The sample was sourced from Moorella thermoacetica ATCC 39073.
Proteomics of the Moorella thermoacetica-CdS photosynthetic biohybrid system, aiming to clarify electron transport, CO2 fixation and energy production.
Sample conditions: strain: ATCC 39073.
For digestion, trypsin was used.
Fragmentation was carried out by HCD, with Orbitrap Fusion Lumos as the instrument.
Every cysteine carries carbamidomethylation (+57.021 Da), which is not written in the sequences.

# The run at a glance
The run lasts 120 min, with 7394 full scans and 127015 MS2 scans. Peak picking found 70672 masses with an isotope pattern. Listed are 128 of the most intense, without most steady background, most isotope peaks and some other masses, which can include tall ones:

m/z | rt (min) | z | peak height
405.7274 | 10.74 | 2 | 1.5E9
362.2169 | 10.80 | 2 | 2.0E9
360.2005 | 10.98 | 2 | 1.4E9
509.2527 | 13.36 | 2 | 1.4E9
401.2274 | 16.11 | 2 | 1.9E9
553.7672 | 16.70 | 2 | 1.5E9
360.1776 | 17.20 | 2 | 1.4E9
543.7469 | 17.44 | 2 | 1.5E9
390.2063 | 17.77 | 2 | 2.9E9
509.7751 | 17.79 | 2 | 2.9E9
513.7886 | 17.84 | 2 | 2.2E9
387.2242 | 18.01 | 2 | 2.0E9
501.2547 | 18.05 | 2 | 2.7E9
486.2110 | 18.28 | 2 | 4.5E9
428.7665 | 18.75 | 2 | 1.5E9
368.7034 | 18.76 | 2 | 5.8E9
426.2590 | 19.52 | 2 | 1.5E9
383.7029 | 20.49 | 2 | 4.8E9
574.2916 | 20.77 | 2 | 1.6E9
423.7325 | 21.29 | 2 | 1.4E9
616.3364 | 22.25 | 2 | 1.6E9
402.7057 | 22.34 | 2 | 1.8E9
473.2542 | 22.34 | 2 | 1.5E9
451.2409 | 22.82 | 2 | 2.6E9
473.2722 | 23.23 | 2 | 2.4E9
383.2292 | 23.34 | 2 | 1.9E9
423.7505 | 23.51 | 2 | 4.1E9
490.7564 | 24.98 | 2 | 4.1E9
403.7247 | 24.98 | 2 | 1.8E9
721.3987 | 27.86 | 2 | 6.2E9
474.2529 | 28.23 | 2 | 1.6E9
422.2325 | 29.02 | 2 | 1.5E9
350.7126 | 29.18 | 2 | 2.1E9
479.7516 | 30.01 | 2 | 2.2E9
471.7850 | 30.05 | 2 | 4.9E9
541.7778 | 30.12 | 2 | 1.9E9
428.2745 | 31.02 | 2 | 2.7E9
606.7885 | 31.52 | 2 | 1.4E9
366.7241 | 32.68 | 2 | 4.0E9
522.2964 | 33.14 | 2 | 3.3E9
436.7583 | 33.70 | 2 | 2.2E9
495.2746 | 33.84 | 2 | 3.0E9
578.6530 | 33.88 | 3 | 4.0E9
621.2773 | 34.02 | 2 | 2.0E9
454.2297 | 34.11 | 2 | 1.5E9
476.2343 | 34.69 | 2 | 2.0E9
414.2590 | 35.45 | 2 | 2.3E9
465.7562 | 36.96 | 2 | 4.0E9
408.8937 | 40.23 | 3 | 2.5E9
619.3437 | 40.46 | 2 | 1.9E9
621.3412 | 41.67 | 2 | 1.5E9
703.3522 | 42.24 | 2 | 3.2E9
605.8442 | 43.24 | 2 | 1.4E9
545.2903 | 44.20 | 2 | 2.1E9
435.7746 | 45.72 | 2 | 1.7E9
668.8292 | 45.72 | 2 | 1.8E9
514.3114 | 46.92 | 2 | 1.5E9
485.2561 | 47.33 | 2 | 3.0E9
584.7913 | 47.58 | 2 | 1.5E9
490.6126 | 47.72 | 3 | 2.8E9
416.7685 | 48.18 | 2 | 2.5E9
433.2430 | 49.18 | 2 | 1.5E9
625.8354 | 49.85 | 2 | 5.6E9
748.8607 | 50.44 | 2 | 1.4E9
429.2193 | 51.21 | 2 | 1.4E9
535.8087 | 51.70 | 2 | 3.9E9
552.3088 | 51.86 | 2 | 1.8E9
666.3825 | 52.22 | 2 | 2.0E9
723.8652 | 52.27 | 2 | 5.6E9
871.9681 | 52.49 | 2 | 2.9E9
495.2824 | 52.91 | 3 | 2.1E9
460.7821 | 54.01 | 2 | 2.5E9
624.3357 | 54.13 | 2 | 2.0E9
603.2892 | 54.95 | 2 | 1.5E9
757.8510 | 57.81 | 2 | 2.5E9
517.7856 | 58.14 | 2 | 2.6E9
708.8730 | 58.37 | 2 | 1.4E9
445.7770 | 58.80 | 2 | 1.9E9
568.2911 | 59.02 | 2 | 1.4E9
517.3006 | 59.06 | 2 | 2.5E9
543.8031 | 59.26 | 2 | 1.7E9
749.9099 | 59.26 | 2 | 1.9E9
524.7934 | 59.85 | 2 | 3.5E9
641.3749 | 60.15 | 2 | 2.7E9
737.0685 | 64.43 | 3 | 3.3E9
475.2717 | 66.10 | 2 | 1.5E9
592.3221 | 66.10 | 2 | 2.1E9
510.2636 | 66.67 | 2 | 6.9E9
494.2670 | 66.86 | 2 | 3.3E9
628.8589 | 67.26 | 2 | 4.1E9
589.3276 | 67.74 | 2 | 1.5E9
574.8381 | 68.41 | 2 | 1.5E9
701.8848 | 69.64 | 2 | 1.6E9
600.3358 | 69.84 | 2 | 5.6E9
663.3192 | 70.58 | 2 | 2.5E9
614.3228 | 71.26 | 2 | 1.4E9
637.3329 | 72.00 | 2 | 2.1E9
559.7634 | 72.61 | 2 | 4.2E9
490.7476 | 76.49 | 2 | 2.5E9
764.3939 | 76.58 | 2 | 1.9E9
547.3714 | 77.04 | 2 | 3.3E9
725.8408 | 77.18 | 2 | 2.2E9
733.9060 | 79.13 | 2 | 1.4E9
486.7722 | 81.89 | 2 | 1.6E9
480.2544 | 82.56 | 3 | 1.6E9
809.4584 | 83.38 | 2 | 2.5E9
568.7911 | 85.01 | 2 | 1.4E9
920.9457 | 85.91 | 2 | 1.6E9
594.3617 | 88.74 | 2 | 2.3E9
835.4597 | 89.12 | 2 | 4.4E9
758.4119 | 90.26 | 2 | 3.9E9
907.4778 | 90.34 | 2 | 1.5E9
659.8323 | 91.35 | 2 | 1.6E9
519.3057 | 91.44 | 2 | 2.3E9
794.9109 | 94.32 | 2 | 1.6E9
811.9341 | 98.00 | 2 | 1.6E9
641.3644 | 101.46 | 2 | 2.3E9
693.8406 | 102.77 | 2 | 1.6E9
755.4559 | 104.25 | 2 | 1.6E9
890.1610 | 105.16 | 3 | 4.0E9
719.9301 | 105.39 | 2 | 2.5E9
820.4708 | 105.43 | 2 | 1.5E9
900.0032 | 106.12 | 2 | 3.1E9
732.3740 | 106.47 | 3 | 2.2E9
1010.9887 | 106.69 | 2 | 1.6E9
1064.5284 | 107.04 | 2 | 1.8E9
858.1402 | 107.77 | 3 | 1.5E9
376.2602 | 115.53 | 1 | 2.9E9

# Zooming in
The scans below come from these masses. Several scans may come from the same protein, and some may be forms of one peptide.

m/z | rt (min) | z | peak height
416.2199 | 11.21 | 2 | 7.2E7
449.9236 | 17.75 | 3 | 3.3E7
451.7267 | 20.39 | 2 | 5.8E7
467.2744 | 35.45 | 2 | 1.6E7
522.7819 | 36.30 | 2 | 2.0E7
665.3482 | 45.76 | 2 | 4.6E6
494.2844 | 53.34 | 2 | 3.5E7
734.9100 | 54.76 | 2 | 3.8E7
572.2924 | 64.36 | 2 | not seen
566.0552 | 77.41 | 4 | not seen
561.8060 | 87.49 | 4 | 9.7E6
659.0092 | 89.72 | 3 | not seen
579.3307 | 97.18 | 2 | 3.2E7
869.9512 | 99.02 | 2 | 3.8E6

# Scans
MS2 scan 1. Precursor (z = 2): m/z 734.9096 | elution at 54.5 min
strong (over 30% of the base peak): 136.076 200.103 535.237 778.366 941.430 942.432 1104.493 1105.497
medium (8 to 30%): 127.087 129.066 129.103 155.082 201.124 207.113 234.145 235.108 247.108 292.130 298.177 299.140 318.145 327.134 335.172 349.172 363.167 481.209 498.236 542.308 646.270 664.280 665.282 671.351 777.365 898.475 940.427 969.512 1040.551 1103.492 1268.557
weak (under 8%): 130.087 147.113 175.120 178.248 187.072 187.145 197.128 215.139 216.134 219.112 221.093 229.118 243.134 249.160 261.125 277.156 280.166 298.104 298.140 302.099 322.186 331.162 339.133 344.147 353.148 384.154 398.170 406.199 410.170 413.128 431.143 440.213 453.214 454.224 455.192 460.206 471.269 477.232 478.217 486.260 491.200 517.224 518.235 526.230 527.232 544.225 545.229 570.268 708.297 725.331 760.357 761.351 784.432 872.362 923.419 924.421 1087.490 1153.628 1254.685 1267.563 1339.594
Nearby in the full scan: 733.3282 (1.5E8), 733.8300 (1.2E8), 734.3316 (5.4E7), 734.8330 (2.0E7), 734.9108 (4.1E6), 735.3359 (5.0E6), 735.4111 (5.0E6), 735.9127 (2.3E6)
Interpreted peaks:
ion	m/z
y1	175.120
a2	187.145
b2-H2O	197.128
b2	215.139
b3-H2O	298.177
y5	471.269
y6	542.308
y7	671.351
y8	784.432
y9	898.475
y10	969.512
y11	1040.551
y12	1153.628
y13	1254.685
Top candidate: ITTLAANLEAPAGAR, 0.90
Protein: Dihydroorotase (pyrC, Q2RK42)
Likely also present: GAAYYYLEGEDSK, 2+, precursor 733.33. Ions: b2 129.066, y1 147.113, b3 200.103, y2 234.145, y3 349.172, b4 363.167, y4 478.217, b5 526.230, y5 535.237, y6 664.280, y7 777.365, y8 940.427, y9 1103.492

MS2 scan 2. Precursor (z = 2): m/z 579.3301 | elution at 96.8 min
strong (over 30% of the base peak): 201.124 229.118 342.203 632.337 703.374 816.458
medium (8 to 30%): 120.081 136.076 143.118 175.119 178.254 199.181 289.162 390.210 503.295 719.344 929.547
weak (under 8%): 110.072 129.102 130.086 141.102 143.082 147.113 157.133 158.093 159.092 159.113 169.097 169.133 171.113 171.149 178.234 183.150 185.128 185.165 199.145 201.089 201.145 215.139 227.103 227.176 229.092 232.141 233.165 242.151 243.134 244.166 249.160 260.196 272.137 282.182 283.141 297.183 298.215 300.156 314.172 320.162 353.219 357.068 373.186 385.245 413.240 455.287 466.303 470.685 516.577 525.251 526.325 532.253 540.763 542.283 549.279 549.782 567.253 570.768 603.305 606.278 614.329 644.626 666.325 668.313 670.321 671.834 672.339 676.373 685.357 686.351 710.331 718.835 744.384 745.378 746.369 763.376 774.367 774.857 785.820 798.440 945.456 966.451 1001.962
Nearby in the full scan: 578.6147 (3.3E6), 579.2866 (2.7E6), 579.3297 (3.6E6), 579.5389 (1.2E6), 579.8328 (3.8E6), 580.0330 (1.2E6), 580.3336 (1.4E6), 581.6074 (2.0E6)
Interpreted peaks:
ion	m/z
internal LA-CO	157.133
y1-NH3	158.093
y1	175.119
internal LA	185.128
internal LI-CO	199.181
internal AE	201.089
a2	201.124
internal LT	215.139
internal LI	227.176
b2	229.118
y2	232.141
internal EL	243.134
y3-NH3	272.137
y3	289.162
internal ILA	298.215
internal LAE	314.172
b3	342.203
y4-NH3	373.186
y4	390.210
b4	455.287
y5	503.295
b5	526.325
y6-H2O	614.329
y6	632.337
y7-H2O	685.357
y7-NH3	686.351
y7	703.374
y8	816.458
y9	929.547
Top candidate: DLILAELTGGR, 0.99
Protein: Dihydroorotase (pyrC, Q2RK42)

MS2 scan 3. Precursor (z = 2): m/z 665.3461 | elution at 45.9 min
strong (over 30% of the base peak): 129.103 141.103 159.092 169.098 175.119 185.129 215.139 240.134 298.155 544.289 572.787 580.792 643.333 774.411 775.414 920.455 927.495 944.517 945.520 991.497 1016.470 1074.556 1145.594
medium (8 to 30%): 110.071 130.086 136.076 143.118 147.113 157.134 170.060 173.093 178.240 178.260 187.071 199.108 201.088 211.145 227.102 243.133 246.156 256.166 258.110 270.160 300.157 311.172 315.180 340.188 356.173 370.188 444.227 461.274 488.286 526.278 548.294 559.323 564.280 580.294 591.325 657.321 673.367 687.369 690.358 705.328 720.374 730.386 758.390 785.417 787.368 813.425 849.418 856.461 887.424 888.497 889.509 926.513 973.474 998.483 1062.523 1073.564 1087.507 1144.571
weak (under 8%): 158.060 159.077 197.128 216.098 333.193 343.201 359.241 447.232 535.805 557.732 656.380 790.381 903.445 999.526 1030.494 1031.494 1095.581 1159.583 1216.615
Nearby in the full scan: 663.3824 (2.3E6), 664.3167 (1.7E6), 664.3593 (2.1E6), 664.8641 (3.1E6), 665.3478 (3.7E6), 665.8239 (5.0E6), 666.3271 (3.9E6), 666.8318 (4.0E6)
Interpreted peaks:
ion	m/z
a2	143.118
y1	175.119
y2	246.156
y11-CH4SO++	548.294
y11++	580.294
y11++ isotope	580.792
y5	591.325
y6-CH4SO	656.380
y6	720.374
y7-CH4SO	785.417
y7	849.418
y8-CH4SO	856.461
y8	920.455
y9-CH4SO	927.495
y9-H2O	973.474
y9	991.497
y10	1062.523
y11-CH4SO	1095.581
y11	1159.583
Top candidate: GIPAAAEEVM[+15.9949]VAR, 0.90
Protein: Dihydroorotase (pyrC, Q2RK42)
Likely also present: LAAEGLTNAEIAR, 2+, precursor 664.86. Ions: b2 185.129, b3 256.166, y3 359.241, y4 488.286, y5 559.323, y6 673.367, y7 774.411, y9 944.517, y10 1073.564

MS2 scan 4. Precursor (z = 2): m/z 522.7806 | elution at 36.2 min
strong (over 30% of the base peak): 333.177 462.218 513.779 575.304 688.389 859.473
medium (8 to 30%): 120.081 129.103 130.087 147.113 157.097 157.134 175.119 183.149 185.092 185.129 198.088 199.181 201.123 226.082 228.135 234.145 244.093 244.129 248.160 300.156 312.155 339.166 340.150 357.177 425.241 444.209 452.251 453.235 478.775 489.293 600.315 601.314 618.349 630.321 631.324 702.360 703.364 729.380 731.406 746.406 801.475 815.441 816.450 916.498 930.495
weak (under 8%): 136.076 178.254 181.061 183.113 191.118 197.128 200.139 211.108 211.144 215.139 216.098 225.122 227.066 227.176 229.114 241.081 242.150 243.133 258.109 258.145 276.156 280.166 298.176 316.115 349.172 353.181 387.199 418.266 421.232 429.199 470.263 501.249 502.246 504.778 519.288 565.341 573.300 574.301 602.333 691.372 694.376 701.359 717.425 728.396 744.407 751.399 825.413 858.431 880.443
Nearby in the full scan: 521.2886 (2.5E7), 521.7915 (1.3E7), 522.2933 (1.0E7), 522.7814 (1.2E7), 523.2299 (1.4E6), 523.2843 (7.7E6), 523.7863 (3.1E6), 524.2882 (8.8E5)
Interpreted peaks:
ion	m/z
y1-H2O	129.103
y1-NH3	130.087
y1	147.113
internal IL-CO	199.181
internal IE-CO	215.139
a2	216.098
internal IE-H2O	225.122
b2-H2O	226.082
b2-NH3	227.066
internal IL	227.176
internal IE	243.133
b2	244.093
y2-H2O	258.145
y2	276.156
internal IEG	300.156
internal EGE	316.115
y3	333.177
b3-H2O	339.166
b3-NH3	340.150
b3	357.177
internal IEGE	429.199
y4-H2O	444.209
b4-H2O	452.251
b4-NH3	453.235
y4	462.218
b4	470.263
precursor-H2O++	513.779
b5-H2O	565.341
y5	575.304
y6	688.389
b6-H2O	694.376
b7-H2O	751.399
y7	801.475
b8-H2O	880.443
y8	916.498
Top candidate: QDILIEGEK, 0.99
Protein: Dihydroorotase (pyrC, Q2RK42)
Likely also present: SPLQEAGLTK, 2+, precursor 522.29. Ions: b2 185.092, y2 248.160, b3 298.176, y4 418.266, y6 618.349, y7 746.406

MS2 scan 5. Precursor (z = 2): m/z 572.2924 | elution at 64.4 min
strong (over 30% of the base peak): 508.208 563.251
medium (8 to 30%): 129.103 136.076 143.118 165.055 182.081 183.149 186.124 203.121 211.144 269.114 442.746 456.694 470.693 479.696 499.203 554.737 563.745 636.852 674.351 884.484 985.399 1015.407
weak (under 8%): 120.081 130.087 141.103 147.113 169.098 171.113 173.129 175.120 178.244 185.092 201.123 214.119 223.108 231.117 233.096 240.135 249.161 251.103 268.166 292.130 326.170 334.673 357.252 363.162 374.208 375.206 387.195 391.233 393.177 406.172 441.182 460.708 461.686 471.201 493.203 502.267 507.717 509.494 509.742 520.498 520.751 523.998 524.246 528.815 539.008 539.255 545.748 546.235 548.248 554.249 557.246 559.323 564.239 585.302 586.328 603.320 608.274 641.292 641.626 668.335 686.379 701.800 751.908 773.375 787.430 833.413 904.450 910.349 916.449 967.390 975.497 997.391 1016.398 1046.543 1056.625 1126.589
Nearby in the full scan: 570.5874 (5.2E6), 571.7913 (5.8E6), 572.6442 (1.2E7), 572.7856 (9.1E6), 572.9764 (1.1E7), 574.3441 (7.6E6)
Interpreted peaks:
ion	m/z
a2	141.103
b2	169.098
y1	175.120
b3	240.135
b7	668.335
y6-H2O	686.379
y7	833.413
y8	904.450
y9	975.497
y10	1046.543
Top candidate: PAAAEEVMVAR, 0.40
Protein: Dihydroorotase (pyrC, Q2RK42), if the peptide is right

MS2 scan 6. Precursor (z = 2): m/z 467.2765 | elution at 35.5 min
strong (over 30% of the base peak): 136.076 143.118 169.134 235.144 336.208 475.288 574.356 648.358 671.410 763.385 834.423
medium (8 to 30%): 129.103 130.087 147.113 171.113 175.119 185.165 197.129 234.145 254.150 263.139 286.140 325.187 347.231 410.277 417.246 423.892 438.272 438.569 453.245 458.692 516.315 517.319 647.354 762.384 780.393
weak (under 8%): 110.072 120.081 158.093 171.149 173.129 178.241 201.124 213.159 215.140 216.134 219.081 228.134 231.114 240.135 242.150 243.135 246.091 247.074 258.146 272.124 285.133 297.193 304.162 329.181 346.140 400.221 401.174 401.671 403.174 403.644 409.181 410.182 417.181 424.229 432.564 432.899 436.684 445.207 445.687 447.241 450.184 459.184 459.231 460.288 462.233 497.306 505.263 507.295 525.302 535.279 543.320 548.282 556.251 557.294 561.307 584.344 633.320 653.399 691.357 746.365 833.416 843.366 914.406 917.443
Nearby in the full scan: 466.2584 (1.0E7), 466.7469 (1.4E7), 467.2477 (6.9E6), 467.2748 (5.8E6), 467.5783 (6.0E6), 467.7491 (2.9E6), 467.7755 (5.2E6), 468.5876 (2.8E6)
Interpreted peaks:
ion	m/z
y1-H2O	129.103
y1-NH3	130.087
imm. Y	136.076
y1	147.113
y4-NH3++	201.124
y2-H2O	216.134
internal VGA	228.134
y2	234.145
a2	235.144
internal GAL	242.150
internal PVG	254.150
b2	263.139
internal PVGA	325.187
internal GALS	329.181
y7++	336.208
y3	347.231
internal PVGAL	438.272
y5	475.288
internal PVGALS	525.302
y6	574.356
y7-H2O	653.399
y7	671.410
Top candidate: VYPVGALSK, 0.99
Protein: Dihydroorotase (pyrC, Q2RK42)
Likely also present: VADMVLER, 2+, precursor 466.75. Ions: b2 171.113, y1 175.119, b3 286.140, y2 304.162, b4 417.181, y3 417.246, y4 516.315, y5 647.354, y6 762.384, y7 833.416

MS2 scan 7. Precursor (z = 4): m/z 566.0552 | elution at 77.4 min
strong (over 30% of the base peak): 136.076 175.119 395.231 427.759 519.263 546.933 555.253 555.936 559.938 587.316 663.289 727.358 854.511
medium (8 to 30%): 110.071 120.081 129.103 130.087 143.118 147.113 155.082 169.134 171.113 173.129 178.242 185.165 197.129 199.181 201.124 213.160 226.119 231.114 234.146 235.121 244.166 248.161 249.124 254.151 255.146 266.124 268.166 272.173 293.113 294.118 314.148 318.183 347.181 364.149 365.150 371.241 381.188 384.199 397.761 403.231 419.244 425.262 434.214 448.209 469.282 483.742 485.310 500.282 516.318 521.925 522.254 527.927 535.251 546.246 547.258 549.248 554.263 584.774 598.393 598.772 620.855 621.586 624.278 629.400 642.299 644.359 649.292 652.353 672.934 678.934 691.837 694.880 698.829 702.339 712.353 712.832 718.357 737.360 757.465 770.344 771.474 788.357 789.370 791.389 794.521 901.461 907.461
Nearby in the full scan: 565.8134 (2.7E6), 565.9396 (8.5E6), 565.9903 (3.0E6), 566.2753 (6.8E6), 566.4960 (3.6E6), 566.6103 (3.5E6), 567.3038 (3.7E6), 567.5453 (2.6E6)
Interpreted peaks:
ion	m/z
imm. H	110.071
y1	175.119
a2	185.165
b2	213.160
y3	425.262
y10-NH3++	587.316
b7-H2O	642.299
y11++	644.359
y12++	694.880
y7	907.461
Top candidate: VIDAGGM[+15.9949]IVTPGLIDMHVHLR isolated at M+1, 0.45
Protein: Dihydroorotase (pyrC, Q2RK42), if the peptide is right

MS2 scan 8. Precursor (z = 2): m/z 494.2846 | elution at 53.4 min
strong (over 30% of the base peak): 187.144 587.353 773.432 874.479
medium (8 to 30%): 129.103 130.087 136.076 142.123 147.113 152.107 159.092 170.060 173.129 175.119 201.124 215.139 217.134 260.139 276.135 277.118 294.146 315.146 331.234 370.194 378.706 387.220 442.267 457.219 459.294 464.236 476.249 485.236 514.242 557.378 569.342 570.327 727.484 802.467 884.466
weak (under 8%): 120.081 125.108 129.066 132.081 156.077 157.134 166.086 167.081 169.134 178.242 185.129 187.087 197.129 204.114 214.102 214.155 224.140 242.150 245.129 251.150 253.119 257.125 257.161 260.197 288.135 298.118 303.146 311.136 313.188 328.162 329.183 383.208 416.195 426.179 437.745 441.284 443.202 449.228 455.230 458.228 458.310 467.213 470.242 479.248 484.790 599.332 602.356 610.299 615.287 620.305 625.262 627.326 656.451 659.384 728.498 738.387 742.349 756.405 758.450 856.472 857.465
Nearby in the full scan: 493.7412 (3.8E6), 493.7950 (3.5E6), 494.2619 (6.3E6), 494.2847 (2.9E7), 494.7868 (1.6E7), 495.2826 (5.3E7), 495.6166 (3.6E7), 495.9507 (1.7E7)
Interpreted peaks:
ion	m/z
y1-H2O	129.103
y1-NH3	130.087
y1	147.113
internal AI-CO	157.134
imm. W	159.092
internal AI	185.129
a2	187.144
b2-H2O	197.129
b2	215.139
internal QQ	257.125
internal TW-CO	260.139
y2	260.197
internal TW	288.135
internal QAI	313.188
internal WQ	315.146
internal QQA	328.162
y3	331.234
y6-NH3++	378.706
b3-H2O	383.208
y6++	387.220
internal TWQ	416.195
y7++	437.745
y4-H2O	441.284
y4-NH3	442.267
internal WQQ	443.202
y4	459.294
internal WQQA	514.242
y5-NH3	570.327
y5	587.353
y6-NH3	756.405
y6	773.432
y7-H2O	856.472
y7	874.479
Top candidate: LTWQQAIK, 0.99
Protein: Dihydroorotase (pyrC, Q2RK42)

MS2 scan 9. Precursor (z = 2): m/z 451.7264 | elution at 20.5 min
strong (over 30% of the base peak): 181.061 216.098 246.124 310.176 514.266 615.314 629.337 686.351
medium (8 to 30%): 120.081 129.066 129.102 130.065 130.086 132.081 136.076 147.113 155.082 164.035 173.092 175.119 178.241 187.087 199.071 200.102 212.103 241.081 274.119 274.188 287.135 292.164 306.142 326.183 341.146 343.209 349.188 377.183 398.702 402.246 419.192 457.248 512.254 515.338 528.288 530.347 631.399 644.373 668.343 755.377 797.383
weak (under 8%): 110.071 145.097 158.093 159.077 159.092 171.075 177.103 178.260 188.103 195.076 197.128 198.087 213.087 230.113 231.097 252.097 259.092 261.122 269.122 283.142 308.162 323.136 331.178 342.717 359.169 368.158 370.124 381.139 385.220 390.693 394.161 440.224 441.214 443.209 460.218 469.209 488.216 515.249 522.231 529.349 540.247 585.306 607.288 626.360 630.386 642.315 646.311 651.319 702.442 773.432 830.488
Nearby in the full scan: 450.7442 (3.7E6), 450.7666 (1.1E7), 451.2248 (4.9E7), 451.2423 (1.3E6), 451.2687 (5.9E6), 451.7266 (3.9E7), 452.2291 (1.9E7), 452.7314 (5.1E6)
Interpreted peaks:
ion	m/z
y1-NH3	158.093
imm. W	159.092
y1	175.119
a2	246.124
b2	274.119
y3-NH3	326.183
y3	343.209
y4-NH3	440.224
y4	457.248
y5	528.288
y6	629.337
Top candidate: SWTANPAR, 0.90
Protein: Dihydroorotase (pyrC, Q2RK42)
Likely also present: SQATGFYK, 2+, precursor 451.23. Ions: y1 147.113, b2 216.098, b3 287.135, y2 310.176, y4 514.266, y5 615.314, y6 686.351

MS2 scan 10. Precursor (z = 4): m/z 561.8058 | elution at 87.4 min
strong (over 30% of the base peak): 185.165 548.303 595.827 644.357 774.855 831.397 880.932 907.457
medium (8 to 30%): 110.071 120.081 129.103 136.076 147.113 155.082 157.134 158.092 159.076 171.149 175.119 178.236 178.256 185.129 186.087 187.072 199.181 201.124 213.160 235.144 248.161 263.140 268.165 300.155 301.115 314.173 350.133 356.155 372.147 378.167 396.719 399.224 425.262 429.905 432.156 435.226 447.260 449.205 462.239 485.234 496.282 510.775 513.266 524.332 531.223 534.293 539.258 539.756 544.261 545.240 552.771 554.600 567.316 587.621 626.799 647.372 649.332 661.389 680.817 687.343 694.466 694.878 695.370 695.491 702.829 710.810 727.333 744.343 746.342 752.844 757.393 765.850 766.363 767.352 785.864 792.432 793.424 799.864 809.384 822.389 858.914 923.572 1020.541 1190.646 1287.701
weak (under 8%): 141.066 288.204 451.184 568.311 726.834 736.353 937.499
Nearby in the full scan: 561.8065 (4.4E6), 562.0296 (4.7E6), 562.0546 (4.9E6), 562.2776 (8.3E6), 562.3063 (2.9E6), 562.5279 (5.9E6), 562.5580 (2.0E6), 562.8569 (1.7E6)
Interpreted peaks:
ion	m/z
imm. H	110.071
y1-NH3	158.092
y1	175.119
a2	185.165
internal AGG	186.087
b2	213.160
internal PGL	268.165
y2	288.204
internal IDA	300.155
internal DAGG	301.115
y6++	396.719
b4	399.224
y3	425.262
y11+++	429.905
y8++	510.775
b6	513.266
y4	524.332
y9++	567.316
y10++	595.827
y11++	644.357
y5	661.389
y12++	694.878
b8	757.393
y6	792.432
y7	907.457
y8	1020.541
y10	1190.646
y11	1287.701
Top candidate: VIDAGGMIVTPGLIDMHVHLR, 0.99
Protein: Dihydroorotase (pyrC, Q2RK42)

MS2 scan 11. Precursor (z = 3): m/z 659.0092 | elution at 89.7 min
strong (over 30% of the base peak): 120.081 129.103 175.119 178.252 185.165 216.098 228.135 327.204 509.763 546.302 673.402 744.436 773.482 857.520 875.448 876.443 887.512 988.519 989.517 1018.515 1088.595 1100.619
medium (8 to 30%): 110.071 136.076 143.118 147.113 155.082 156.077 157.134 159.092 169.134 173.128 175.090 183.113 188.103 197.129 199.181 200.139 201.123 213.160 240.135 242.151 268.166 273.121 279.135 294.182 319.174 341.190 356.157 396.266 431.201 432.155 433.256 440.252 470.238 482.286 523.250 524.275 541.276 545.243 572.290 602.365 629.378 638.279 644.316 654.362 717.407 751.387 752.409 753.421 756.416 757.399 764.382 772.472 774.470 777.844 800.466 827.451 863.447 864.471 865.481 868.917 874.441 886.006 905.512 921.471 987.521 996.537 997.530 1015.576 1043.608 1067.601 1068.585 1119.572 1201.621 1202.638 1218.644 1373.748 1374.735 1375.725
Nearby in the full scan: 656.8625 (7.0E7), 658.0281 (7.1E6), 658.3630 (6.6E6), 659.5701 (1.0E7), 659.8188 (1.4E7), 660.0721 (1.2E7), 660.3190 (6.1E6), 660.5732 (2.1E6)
Relative to scan 10, this peptide measures about 269.19 Da lighter. The peaks in common include that scan's b2 and b8. Moved by the same mass: scan 10's y3 to 156.077 (y1 here), y6 to 523.250 (y4 here), y7 to 638.279 (y5 here), y10 to 921.471 (y8 here), y11 to 1018.515 (y9 here).
Interpreted peaks:
ion	m/z
imm. H	110.071
y1	156.077
a2	185.165
b2	213.160
y9++	509.763
y4	523.250
y5	638.279
b7	644.316
y14-H2O++	751.387
b8	757.399
y8	921.471
y9	1018.515
y10	1119.572
y11	1218.644
Top candidate: VIDAGGMIVTPGLIDMHVH, 0.99
Protein: Dihydroorotase (pyrC, Q2RK42)

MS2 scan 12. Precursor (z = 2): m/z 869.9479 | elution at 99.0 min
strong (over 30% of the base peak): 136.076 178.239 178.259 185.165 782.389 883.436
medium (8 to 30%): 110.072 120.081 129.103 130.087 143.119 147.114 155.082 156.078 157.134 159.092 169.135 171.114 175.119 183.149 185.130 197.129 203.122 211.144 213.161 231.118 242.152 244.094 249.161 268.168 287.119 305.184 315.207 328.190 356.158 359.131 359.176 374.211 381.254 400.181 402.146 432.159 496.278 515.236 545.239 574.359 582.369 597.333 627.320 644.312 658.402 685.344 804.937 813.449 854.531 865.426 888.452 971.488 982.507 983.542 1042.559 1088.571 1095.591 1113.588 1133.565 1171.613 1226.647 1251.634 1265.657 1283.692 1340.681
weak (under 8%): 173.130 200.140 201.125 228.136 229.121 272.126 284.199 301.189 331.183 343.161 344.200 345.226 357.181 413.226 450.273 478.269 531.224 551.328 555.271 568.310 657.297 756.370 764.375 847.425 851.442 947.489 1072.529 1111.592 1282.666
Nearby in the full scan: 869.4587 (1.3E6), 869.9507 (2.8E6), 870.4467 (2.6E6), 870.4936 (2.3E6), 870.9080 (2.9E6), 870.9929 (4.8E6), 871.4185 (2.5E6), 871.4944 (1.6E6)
Against scan 11, the neutral mass is about 236.12 Da lighter. Shared peaks include scan 11's b2, b7 and y1. Shifted by that mass: that scan's y4 to 287.119 (y2 here), y5 to 402.146 (y3 here), y8 to 685.344 (y6 here), y9 to 782.389 (y7 here), y10 to 883.436 (y8 here).
Interpreted peaks:
ion	m/z
imm. H	110.072
y1	156.078
a2	185.165
b2	213.161
internal DAG	244.094
internal PGL	268.168
internal GLI	284.199
y2	287.119
b3	328.190
internal MIV	344.200
internal IDAG	357.181
internal GGMI	359.176
internal PGLI	381.254
y3	402.146
internal PGLID	496.278
y4	515.236
internal PGLIDM	627.320
b7	644.312
y6	685.344
y7-H2O	764.375
y7	782.389
y8-H2O	865.426
y8	883.436
y9	982.507
y10	1095.591
b12	1111.592
y11	1226.647
y12-H2O	1265.657
y13	1340.681
Top candidate: VIDAGGMIVTPGLIDMH, 0.99
Protein: Dihydroorotase (pyrC, Q2RK42)

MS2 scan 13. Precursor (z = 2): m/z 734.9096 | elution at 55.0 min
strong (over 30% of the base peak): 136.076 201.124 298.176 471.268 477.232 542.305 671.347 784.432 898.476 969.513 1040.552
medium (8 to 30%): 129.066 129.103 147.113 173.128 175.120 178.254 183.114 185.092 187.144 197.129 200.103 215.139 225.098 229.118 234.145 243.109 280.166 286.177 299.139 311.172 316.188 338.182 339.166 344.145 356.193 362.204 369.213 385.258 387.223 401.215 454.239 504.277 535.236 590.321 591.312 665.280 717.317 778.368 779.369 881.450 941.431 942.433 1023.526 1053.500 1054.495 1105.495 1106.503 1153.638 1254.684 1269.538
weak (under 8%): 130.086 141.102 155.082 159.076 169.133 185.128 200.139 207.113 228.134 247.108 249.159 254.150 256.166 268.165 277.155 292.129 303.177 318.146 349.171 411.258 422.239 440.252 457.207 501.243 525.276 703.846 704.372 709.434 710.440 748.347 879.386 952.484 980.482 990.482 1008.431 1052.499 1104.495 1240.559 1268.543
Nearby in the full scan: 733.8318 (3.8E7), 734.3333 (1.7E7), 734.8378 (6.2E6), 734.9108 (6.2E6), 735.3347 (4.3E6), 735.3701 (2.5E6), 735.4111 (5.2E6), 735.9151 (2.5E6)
Same precursor as scan 1 and at about the same time. The peaks in common include that scan's y6, y7, y8, y9, y10, y11, y12 and y13.
Interpreted peaks:
ion	m/z
internal AG	129.066
y1	175.120
internal LA	185.128
a2	187.144
b2-H2O	197.129
internal AGA	200.103
internal NL-CO	200.139
b2	215.139
internal NL	228.134
internal LAA	256.166
internal TLA-H2O	268.165
internal TLA	286.177
b3-H2O	298.176
y3	303.177
b3	316.188
internal TTLA	387.223
b4-H2O	411.258
y5-NH3	454.239
y5	471.268
y6-NH3	525.276
y6	542.305
y7	671.347
y8	784.432
y9-NH3	881.450
y9	898.476
y10-NH3	952.484
y10	969.513
y11-NH3	1023.526
y11	1040.552
y12	1153.638
y13	1254.684
Top candidate: ITTLAANLEAPAGAR, 0.99
Protein: Dihydroorotase (pyrC, Q2RK42)

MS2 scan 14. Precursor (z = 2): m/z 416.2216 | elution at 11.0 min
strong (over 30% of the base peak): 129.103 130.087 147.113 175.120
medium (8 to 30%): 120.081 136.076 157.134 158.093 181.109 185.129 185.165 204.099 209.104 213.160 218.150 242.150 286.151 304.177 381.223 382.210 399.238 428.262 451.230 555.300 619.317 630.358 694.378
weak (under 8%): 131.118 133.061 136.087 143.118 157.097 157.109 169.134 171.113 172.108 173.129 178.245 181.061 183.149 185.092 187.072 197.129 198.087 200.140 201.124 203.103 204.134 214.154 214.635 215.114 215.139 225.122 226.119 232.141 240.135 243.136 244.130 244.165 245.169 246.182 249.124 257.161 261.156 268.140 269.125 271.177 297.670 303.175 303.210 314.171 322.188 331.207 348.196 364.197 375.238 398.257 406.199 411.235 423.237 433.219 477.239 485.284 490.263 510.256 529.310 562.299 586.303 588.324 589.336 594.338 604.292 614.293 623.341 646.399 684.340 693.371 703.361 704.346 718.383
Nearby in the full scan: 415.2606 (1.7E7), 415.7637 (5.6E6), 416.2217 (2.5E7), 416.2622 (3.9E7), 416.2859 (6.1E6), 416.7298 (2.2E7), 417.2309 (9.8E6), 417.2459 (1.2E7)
Interpreted peaks:
ion	m/z
y1-H2O	129.103
y1-NH3	130.087
imm. Y	136.076
y1	147.113
a2	181.109
y2-H2O	200.140
y2-NH3	201.124
b2	209.104
y2	218.150
b4++	226.119
b3-H2O	304.177
internal ALE	314.171
b3	322.188
internal LEY	406.199
a4	423.237
b4-H2O	433.219
b4	451.230
y4	510.256
a5	586.303
b5	614.293
y5	623.341
y6	694.378
Top candidate: HALEYAK, 0.99
Protein: Dihydroorotase (pyrC, Q2RK42)
Likely also present: TTTTPVGR, 2+, precursor 416.73. Ions: y1 175.120, b2 203.103, y2 232.141, y3 331.207, y4 428.262, y5 529.310, y6 630.358

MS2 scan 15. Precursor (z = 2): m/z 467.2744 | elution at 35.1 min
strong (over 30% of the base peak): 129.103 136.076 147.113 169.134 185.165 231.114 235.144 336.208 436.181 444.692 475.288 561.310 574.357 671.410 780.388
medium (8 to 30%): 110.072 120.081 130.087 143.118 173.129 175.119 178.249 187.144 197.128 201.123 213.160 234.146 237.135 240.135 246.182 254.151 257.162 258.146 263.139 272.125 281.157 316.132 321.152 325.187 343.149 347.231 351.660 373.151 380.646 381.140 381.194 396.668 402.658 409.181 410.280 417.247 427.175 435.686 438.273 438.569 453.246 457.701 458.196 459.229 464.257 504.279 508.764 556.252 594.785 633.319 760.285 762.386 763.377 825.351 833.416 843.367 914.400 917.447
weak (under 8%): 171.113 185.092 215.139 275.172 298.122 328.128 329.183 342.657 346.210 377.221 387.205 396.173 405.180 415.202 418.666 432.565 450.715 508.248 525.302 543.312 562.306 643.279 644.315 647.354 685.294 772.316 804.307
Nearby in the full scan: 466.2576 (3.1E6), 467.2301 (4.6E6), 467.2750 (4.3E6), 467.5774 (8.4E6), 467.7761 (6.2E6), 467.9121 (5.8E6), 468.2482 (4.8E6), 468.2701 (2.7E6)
The same precursor as scan 6 and at about the same time. The peaks in common include scan 6's b2, y1, y2, y3, y5, y6, y7 and y7++.
Interpreted peaks:
ion	m/z
y1-H2O	129.103
y1-NH3	130.087
imm. Y	136.076
y1	147.113
y4-NH3++	201.123
y2	234.146
a2	235.144
internal PVG	254.151
b2	263.139
internal PVGA	325.187
internal GALS	329.183
y7++	336.208
y3	347.231
internal PVGAL	438.273
y5	475.288
internal PVGALS	525.302
y6	574.357
y7	671.410
Top candidate: VYPVGALSK, 0.99
Protein: Dihydroorotase (pyrC, Q2RK42)
Likely also present: LVGDVHFESAAQK, 3+, precursor 467.58. Ions: b2 213.160, y2 275.172, y3 346.210, y4 417.247, y5 504.279, y6 633.319, y7 780.388, y8 917.447

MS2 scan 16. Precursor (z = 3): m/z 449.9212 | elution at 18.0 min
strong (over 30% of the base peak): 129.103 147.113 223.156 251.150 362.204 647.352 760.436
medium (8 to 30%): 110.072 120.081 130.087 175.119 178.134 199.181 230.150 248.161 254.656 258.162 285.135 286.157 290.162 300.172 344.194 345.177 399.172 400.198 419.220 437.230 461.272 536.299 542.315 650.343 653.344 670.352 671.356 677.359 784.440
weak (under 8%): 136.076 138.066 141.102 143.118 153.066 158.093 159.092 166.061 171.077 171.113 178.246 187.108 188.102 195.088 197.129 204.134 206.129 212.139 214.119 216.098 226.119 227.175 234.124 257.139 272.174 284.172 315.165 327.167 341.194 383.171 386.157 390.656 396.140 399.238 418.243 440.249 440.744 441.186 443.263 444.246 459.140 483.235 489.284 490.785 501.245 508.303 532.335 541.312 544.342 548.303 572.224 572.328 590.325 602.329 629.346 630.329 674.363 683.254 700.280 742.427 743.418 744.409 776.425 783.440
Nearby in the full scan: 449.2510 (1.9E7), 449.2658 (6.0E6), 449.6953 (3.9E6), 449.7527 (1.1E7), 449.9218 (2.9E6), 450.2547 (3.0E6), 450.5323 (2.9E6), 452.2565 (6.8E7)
Interpreted peaks:
ion	m/z
imm. H	110.072
y1-NH3	158.093
y1	175.119
internal AGS	216.098
a2	223.156
b2	251.150
internal AGSV	315.165
y3-NH3	344.194
y4	418.243
precursor-NH3+++	444.246
y5	489.284
b5	572.328
y6	590.325
y7	677.359
y8	776.425
Top candidate: LHLAHVSTAGSVR, 0.85
Protein: Dihydroorotase (pyrC, Q2RK42)
Likely also present: HLWVNTK, 2+, precursor 449.25. Ions: y1 147.113, y2 248.161, y3 362.204, b3 437.230, y4 461.272, b4 536.299, y5 647.352, b5 650.343, y6 760.436

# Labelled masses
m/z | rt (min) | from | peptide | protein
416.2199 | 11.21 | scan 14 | HALEYAK | pyrC
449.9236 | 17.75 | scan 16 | LHLAHVSTAGSVR | pyrC
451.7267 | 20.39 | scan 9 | SWTANPAR | pyrC
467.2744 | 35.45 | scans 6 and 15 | VYPVGALSK | pyrC
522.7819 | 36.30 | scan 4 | QDILIEGEK | pyrC
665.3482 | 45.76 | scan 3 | GIPAAAEEVM[+15.9949]VAR | pyrC
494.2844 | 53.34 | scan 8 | LTWQQAIK | pyrC
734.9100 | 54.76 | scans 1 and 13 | ITTLAANLEAPAGAR | pyrC
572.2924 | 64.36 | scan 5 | PAAAEEVMVAR (only a guess) | pyrC, if the peptide is right
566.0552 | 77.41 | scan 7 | VIDAGGM[+15.9949]IVTPGLIDMHVHLR isolated at M+1 (only a guess) | pyrC, if the peptide is right
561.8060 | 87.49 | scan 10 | VIDAGGMIVTPGLIDMHVHLR | pyrC
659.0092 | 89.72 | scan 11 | VIDAGGMIVTPGLIDMHVH | pyrC
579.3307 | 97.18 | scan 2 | DLILAELTGGR | pyrC
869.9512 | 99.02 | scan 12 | VIDAGGMIVTPGLIDMH | pyrC

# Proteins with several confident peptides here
- Scans 1, 2, 3, 4, 6, 8, 9, 10, 11, 12, 13, 14, 15 and 16: 12 peptides of Dihydroorotase (pyrC, Q2RK42). These scans cover residues 21-65, 121-129, 165-171, 205-241 and 346-361 of its 431 residues. Scans 5 and 7 may belong here too.